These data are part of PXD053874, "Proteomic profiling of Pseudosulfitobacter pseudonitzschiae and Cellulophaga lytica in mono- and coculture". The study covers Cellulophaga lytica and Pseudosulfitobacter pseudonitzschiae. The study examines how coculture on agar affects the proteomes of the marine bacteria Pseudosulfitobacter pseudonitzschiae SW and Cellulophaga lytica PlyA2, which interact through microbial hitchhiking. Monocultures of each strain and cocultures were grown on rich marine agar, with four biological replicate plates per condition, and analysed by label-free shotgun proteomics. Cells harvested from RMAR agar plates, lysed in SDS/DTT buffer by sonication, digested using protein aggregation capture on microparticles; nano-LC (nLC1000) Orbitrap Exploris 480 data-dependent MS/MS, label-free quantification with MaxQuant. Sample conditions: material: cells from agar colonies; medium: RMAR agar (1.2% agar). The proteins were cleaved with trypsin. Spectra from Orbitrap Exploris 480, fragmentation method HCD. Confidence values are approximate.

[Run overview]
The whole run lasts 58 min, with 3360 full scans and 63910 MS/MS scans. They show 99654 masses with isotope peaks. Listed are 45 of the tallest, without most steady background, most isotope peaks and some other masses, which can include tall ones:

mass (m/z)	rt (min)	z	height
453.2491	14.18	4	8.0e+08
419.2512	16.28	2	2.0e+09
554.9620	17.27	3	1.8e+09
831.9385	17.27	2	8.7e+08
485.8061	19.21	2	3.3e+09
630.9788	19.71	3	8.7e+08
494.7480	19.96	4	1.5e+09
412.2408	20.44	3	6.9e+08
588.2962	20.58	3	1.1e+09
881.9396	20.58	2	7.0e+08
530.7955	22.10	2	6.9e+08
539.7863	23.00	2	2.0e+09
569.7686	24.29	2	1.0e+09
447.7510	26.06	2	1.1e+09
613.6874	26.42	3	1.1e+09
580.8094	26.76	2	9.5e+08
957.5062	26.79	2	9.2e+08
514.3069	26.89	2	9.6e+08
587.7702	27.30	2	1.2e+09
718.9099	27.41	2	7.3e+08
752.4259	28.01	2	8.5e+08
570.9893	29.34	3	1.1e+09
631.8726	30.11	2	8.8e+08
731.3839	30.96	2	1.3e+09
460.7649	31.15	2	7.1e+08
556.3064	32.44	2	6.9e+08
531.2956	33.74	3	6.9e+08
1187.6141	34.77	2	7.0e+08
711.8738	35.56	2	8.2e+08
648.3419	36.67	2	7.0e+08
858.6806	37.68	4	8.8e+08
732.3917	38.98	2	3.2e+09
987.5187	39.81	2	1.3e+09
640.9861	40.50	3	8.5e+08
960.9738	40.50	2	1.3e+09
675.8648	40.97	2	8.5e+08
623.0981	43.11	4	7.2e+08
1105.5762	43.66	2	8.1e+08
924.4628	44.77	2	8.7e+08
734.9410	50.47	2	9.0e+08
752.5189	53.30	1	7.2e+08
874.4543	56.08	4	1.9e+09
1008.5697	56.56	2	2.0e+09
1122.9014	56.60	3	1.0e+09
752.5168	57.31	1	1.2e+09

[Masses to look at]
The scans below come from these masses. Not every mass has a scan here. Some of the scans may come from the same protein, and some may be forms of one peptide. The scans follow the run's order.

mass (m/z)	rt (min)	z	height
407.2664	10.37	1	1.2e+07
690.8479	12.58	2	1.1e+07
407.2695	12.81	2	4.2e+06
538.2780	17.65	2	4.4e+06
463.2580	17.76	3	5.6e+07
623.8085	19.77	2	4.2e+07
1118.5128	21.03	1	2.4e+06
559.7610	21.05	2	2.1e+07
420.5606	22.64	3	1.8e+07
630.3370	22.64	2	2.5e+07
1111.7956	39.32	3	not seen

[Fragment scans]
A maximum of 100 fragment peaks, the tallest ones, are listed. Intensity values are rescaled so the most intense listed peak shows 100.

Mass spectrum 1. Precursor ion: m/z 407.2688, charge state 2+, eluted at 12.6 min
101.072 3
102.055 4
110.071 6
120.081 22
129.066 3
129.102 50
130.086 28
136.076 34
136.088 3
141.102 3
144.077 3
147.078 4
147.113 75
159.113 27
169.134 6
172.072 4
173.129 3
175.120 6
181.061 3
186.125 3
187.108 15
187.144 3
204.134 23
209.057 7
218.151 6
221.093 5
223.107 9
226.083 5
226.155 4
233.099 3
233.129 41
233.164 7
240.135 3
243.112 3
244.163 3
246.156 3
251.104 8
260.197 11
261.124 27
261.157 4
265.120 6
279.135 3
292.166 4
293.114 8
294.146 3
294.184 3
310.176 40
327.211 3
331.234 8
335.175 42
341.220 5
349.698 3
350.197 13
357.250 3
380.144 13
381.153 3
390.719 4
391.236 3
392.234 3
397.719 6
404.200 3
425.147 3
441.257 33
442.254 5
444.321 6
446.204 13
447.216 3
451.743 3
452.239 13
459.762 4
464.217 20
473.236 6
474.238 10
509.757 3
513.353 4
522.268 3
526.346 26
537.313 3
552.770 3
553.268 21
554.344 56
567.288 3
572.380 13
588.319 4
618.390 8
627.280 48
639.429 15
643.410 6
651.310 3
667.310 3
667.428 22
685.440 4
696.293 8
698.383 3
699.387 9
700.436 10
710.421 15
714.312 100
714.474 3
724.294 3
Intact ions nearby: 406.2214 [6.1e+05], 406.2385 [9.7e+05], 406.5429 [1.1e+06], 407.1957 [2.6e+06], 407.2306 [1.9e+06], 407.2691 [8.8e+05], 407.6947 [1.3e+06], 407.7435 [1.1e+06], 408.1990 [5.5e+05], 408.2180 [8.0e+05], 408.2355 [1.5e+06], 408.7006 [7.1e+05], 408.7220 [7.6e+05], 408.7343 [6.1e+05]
Rank 1: KATPRLK, probability 15%; or RAVNILK, probability 10%
Another sequence also explains some of the peaks.
Protein: Carboxyltransferase domain-containing protein (Celly_3010, F0RCU5), if the peptide is right
Marked peaks under the best match: 147.113 is y1 | 260.197 is y2 | 513.353 is y4 | 685.440 is y6 | 554.344 is b5 | 667.428 is b6 | 129.102 is y1-18 | 130.086 is y1-17 | 537.313 is b5-17 | 526.346 is a5 | 639.429 is a6
Probable second peptide in the scan: NGAQILAK (2+), giving 172.072 is b2 | 218.151 is y2 | 243.112 is b3 | 331.234 is y3 | 444.321 is y4 | 572.380 is y5 | 700.436 is y7

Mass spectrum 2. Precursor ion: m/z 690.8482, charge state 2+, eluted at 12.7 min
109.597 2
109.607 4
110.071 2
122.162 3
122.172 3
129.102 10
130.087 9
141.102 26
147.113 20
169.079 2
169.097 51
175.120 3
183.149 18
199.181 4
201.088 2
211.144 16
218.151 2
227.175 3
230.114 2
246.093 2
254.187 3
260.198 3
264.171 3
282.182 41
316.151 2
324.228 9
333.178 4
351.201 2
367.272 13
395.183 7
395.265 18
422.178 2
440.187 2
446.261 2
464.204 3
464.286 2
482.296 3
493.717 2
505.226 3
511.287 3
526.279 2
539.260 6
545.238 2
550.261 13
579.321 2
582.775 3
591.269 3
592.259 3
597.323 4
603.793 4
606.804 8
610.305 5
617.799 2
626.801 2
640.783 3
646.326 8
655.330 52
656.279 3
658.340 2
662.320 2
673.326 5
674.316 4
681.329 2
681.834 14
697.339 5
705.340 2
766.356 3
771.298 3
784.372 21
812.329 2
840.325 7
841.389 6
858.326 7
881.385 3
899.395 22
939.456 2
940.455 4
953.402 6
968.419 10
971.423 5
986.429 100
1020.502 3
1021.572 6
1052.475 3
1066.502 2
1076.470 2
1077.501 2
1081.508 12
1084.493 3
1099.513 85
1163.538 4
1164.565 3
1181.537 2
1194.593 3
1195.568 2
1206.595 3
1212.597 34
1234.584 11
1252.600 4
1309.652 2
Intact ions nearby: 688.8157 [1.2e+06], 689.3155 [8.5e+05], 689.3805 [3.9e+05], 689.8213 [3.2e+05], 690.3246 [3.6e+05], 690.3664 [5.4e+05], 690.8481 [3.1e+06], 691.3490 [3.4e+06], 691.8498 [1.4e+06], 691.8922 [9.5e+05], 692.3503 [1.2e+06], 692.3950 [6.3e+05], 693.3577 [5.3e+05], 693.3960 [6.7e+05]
Rank 1: no reliable match

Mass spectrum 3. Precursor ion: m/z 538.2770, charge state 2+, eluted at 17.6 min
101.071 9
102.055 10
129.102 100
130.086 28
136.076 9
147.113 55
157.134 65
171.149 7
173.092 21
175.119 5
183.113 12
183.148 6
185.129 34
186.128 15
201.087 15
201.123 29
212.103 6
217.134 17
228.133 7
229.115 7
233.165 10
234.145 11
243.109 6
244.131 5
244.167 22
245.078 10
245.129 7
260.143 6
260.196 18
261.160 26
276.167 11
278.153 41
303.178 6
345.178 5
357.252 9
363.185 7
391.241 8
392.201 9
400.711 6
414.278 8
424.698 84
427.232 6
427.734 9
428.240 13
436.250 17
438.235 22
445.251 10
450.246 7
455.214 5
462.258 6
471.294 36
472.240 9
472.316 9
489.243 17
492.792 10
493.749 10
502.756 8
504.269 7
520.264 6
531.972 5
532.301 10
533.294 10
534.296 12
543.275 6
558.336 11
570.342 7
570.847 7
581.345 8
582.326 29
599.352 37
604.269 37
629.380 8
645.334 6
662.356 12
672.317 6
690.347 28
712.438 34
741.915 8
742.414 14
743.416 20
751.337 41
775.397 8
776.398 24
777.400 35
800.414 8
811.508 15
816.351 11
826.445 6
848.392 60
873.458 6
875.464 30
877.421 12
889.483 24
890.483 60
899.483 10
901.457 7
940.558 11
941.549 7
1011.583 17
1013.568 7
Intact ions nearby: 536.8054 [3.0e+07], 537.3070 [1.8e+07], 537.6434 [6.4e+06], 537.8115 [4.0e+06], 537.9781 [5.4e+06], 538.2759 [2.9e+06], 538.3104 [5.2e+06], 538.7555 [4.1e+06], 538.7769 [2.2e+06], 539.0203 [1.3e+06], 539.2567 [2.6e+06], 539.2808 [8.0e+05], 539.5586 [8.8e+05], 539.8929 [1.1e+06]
Rank 1: AEGKWDELK, probability 99%
Protein: Large ribosomal subunit protein bL21 (rplU, F0RE87)
Marked peaks: 147.113 is y1 | 260.196 is y2 | 504.269 is y4 | 690.347 is y5 | 875.464 is y7 | 438.235 is y7^2 | 502.756 is y8^2 | 201.087 is b2 | 816.351 is b7 | 129.102 is y1-18 | 130.086 is y1-17 | 493.749 is y8-18^2 | 173.092 is a2 | 102.055 is immonium E

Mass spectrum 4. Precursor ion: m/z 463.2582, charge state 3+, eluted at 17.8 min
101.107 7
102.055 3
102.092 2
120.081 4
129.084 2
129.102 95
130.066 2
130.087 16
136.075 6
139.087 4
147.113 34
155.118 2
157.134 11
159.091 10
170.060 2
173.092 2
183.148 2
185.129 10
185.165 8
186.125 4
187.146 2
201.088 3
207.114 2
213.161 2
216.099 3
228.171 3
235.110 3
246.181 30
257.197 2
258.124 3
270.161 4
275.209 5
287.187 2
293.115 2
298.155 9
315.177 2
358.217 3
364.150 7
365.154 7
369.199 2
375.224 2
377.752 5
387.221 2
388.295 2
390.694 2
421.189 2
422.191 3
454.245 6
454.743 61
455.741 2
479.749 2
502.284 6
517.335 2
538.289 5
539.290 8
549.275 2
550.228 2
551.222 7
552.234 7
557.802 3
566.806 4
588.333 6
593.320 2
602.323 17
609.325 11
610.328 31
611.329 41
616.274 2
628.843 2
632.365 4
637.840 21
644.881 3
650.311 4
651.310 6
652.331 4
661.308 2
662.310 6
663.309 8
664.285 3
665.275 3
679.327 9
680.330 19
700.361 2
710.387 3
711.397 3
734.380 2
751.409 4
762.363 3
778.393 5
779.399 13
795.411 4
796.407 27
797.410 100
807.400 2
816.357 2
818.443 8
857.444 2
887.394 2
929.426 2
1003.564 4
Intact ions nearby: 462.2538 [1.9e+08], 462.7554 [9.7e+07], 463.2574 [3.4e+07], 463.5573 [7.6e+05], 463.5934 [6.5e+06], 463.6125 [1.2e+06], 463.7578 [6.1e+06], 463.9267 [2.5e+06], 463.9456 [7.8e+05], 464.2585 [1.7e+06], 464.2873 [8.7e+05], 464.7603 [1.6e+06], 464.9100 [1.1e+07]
Rank 1: LAAEGKWDELKK, probability 99%
Protein: Large ribosomal subunit protein bL21 (rplU, F0RE87)
Marked peaks: 147.113 is y1 | 275.209 is y2 | 388.295 is y3 | 517.335 is y4 | 632.365 is y5 | 818.443 is y6 | 1003.564 is y8 | 502.284 is y8^2 | 566.806 is y9^2 | 602.323 is y10^2 | 637.840 is y11^2 | 185.129 is b2 | 129.102 is y1-18 | 130.087 is y1-17 | 257.197 is y2-18 | 557.802 is y9-18^2 | 593.320 is y10-18^2 | 628.843 is y11-18^2 | 157.134 is a2 | 228.171 is a3 | 101.107 is immonium K | 102.055 is immonium E | 159.091 is immonium W
Probable second peptide in the scan: KWAYEVK (2+), giving 246.181 is y2 | 375.224 is y3 | 538.289 is y4 | 609.325 is y5 | 795.411 is y6

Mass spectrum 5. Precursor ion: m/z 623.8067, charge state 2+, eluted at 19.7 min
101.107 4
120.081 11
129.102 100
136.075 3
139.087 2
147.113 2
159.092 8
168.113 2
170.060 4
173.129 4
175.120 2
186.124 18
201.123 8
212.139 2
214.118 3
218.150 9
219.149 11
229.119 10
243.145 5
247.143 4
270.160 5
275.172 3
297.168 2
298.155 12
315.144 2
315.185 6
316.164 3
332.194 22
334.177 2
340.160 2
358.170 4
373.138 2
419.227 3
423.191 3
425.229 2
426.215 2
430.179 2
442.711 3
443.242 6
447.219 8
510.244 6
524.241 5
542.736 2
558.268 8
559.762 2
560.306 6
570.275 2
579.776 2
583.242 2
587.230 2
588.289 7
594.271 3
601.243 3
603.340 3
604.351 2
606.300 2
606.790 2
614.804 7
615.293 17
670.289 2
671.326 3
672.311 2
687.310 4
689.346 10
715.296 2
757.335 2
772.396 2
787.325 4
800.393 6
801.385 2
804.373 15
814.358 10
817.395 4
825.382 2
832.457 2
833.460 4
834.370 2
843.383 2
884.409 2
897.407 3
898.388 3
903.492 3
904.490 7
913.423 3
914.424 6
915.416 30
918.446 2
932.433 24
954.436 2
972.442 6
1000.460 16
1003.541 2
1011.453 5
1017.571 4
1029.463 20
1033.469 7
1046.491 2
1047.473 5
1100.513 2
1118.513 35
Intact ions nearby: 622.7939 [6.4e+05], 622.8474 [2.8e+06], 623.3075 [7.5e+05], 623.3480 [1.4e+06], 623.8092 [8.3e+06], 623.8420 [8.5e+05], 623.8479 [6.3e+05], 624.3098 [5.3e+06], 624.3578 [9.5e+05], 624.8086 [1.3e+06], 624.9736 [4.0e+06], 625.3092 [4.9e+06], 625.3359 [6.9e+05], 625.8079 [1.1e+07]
Rank 1: KWQDELDGGKA, probability 99%
Protein: Large ribosomal subunit protein bL21 (rplU, F0RE87)
Marked peaks: 218.150 is y2 | 275.172 is y3 | 332.194 is y4 | 447.219 is y5 | 560.306 is y6 | 689.346 is y7 | 804.373 is y8 | 932.433 is y9 | 1118.513 is y10 | 559.762 is y10^2 | 315.185 is b2 | 443.242 is b3 | 558.268 is b4 | 687.310 is b5 | 800.393 is b6 | 915.416 is b7 | 972.442 is b8 | 1029.463 is b9 | 201.123 is y2-17 | 914.424 is y9-18 | 297.168 is b2-18 | 298.155 is b2-17 | 425.229 is b3-18 | 426.215 is b3-17 | 670.289 is b5-17 | 897.407 is b7-18 | 898.388 is b7-17 | 954.436 is b8-18 | 1011.453 is b9-18 | 570.275 is b10-18^2 | 101.107 is a1 | 772.396 is a6 | 614.804 is p-18^2 | 615.293 is p-17^2 | 186.124 is int(GK) | 229.119 is int(LD) | 243.145 is int(GGK) | 315.144 is int(WQ) | 358.170 is int(DGGK) | 373.138 is int(QDE) | 159.092 is immonium W

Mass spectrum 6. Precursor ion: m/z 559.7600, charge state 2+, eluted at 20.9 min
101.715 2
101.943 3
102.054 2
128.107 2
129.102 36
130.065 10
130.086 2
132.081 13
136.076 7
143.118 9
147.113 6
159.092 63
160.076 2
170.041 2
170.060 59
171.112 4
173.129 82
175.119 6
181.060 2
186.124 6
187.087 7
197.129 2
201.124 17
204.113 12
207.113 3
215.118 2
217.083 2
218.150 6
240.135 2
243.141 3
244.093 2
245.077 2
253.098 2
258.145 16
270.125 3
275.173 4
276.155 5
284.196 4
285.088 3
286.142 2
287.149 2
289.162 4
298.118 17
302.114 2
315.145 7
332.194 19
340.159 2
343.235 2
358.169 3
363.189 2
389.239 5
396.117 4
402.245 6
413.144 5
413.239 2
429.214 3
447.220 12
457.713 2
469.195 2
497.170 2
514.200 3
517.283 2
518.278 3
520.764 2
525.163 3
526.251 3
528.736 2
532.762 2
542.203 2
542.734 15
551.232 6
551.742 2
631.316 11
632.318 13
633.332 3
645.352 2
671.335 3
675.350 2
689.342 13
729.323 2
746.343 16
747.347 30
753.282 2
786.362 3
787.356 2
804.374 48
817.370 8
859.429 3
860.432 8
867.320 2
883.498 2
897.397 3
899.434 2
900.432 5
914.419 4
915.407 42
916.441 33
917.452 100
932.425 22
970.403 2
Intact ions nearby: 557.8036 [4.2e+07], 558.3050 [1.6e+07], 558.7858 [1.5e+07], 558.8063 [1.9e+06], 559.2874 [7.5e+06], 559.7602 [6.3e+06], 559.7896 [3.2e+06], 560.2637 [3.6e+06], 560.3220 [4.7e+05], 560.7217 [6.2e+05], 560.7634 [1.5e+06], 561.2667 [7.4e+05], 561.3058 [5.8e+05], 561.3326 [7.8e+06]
Compared with scan 5, this peptide measures about 128.09 Da lighter. The peaks in common include that scan's y2, y3, y4, y5, y7, y8 and y9. Shifted by that mass: that scan's b3 to 315.145 (b2 here).
Rank 1: WQDELDGGKA, probability 99%
Protein: Large ribosomal subunit protein bL21 (rplU, F0RE87)
Marked peaks: 218.150 is y2 | 275.173 is y3 | 332.194 is y4 | 447.220 is y5 | 689.342 is y7 | 804.374 is y8 | 932.425 is y9 | 315.145 is b2 | 201.124 is y2-17 | 258.145 is y3-17 | 429.214 is y5-18 | 671.335 is y7-18 | 786.362 is y8-18 | 787.356 is y8-17 | 914.419 is y9-18 | 915.407 is y9-17 | 457.713 is y9-18^2 | 298.118 is b2-17 | 413.144 is b3-17 | 287.149 is a2 | 286.142 is int(LDG) | 358.169 is int(DGGK) | 102.054 is immonium E | 159.092 is immonium W

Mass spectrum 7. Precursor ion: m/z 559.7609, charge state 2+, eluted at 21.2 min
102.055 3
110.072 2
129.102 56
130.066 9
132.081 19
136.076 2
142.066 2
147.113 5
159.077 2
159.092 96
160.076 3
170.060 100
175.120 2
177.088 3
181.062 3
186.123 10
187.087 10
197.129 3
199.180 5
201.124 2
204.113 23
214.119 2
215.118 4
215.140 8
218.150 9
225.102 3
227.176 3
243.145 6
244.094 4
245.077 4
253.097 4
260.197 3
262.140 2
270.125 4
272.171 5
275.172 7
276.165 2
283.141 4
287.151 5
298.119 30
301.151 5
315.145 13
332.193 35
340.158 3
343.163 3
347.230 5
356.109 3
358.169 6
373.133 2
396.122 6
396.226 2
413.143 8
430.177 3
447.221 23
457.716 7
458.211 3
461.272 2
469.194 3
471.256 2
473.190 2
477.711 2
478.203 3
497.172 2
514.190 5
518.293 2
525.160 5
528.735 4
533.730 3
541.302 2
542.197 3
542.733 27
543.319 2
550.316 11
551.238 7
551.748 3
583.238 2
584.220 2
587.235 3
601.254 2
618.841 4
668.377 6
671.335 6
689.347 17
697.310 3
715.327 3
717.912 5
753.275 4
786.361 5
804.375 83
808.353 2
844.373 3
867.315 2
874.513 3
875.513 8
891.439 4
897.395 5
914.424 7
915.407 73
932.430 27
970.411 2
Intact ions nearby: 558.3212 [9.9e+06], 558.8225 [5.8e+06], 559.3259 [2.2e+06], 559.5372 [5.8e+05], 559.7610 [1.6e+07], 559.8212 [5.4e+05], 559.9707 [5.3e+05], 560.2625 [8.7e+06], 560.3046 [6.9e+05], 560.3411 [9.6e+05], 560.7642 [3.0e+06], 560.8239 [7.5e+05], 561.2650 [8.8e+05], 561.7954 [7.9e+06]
Same precursor as scan 6 and at about the same time. Shared peaks include that scan's b2, y2, y3, y4, y5, y7, y8 and y9.
Rank 1: WQDELDGGKA, probability 99%
Protein: Large ribosomal subunit protein bL21 (rplU, F0RE87)
Marked peaks: 218.150 is y2 | 275.172 is y3 | 332.193 is y4 | 447.221 is y5 | 689.347 is y7 | 804.375 is y8 | 932.430 is y9 | 315.145 is b2 | 430.177 is b3 | 201.124 is y2-17 | 671.335 is y7-18 | 786.361 is y8-18 | 914.424 is y9-18 | 915.407 is y9-17 | 457.716 is y9-18^2 | 458.211 is y9-17^2 | 298.119 is b2-17 | 413.143 is b3-17 | 287.151 is a2 | 186.123 is int(GK) | 243.145 is int(GGK) | 244.094 is int(QD) | 245.077 is int(DE) | 343.163 is int(LDGG) | 373.133 is int(QDE) | 473.190 is int(DELD) | 102.055 is immonium E | 159.092 is immonium W

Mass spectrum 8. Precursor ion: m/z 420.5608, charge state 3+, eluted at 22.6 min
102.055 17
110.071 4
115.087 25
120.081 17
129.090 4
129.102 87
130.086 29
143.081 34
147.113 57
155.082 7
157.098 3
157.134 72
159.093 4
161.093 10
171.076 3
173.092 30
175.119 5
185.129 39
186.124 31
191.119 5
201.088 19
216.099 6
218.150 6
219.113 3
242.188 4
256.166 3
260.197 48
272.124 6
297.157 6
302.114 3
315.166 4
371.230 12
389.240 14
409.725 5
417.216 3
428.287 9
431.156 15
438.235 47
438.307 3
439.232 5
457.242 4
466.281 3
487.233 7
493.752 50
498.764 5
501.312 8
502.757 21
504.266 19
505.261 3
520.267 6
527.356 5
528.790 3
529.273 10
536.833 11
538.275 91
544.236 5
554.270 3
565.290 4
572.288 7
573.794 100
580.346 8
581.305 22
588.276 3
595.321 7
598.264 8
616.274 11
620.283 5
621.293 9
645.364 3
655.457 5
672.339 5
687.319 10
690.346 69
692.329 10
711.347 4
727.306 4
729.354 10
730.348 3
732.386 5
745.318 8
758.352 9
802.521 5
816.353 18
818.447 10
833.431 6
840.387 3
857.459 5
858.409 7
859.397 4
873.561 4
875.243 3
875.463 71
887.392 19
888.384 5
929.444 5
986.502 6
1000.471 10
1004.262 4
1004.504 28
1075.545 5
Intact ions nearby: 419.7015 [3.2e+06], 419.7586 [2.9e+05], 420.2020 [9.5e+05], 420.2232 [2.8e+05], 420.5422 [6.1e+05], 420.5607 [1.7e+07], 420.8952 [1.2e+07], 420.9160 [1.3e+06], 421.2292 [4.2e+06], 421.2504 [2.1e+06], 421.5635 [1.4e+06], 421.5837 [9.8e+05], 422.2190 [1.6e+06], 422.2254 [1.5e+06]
Against scan 4, the neutral mass is about 128.09 Da lighter. Recurring here: scan 4's b2 and y1. Moved by the same mass: that scan's y3 to 260.197 (y2 here), y4 to 389.240 (y3 here), y5 to 504.266 (y4 here), y6 to 690.346 (y5 here), y8 to 875.463 (y7 here).
Rank 1: LAAEGKWDELK, probability 99%
Protein: Large ribosomal subunit protein bL21 (rplU, F0RE87)
Marked peaks: 147.113 is y1 | 260.197 is y2 | 389.240 is y3 | 504.266 is y4 | 690.346 is y5 | 818.447 is y6 | 409.725 is y6^2 | 875.463 is y7 | 438.235 is y7^2 | 1004.504 is y8 | 502.757 is y8^2 | 1075.545 is y9 | 538.275 is y9^2 | 573.794 is y10^2 | 185.129 is b2 | 256.166 is b3 | 1000.471 is b9 | 129.102 is y1-18 | 130.086 is y1-17 | 242.188 is y2-18 | 371.230 is y3-18 | 672.339 is y5-18 | 857.459 is y7-18 | 986.502 is y8-18 | 493.752 is y8-18^2 | 529.273 is y9-18^2 | 157.134 is a2 | 115.087 is int(AA-28) | 143.081 is int(AA) | 173.092 is int(AE-28) | 186.124 is int(GK) | 201.088 is int(AE) | 272.124 is int(AAE) | 297.157 is int(EGK-18) | 302.114 is int(WD) | 315.166 is int(EGK) | 431.156 is int(WDE) | 487.233 is int(GKWD) | 102.055 is immonium E | 159.093 is immonium W
Probable second peptide in the scan: TSAGAAFKVPIAK (3+), giving 218.150 is y2 | 428.287 is y4 | 527.356 is y5 | 802.521 is y7 | 873.561 is y8

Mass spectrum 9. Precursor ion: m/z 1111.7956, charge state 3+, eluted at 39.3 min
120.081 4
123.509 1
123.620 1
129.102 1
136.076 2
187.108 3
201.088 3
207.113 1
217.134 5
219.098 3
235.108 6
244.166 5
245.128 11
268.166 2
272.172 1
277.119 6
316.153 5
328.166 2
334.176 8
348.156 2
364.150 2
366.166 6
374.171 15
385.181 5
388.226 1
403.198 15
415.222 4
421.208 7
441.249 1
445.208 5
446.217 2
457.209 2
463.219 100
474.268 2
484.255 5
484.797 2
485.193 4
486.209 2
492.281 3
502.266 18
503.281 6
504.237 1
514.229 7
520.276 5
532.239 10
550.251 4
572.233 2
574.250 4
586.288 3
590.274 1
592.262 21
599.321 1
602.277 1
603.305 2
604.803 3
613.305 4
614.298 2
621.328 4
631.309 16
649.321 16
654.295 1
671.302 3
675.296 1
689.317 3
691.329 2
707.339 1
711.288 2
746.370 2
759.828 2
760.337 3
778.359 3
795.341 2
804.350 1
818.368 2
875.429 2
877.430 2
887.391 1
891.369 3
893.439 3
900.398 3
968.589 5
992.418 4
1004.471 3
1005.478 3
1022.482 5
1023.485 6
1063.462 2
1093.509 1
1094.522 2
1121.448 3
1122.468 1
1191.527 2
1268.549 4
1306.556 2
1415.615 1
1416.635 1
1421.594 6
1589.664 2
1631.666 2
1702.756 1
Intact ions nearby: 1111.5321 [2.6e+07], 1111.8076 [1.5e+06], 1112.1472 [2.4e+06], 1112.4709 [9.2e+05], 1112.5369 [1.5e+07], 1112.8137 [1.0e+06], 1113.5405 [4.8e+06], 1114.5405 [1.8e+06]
Rank 1: no confident match

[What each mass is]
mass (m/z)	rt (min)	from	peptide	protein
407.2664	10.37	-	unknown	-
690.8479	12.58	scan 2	unknown	-
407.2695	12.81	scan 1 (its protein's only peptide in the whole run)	KATPRLK (only a guess)	Carboxyltransferase domain-containing protein (F0RCU5), if the peptide is right (rests on one peptide)
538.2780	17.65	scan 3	AEGKWDELK	rplU
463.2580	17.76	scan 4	LAAEGKWDELKK	rplU
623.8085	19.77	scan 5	KWQDELDGGKA	rplU
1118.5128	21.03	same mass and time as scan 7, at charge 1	WQDELDGGKA	rplU
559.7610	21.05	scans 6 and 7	WQDELDGGKA	rplU
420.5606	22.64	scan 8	LAAEGKWDELK	rplU
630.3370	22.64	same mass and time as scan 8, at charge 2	LAAEGKWDELK	rplU
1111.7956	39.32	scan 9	unknown	-

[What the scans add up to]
- Scans 3, 4, 5, 6, 7 and 8: 5 peptides of Large ribosomal subunit protein bL21 (rplU, F0RE87). These scans cover residues 191-212 of its 212 residues.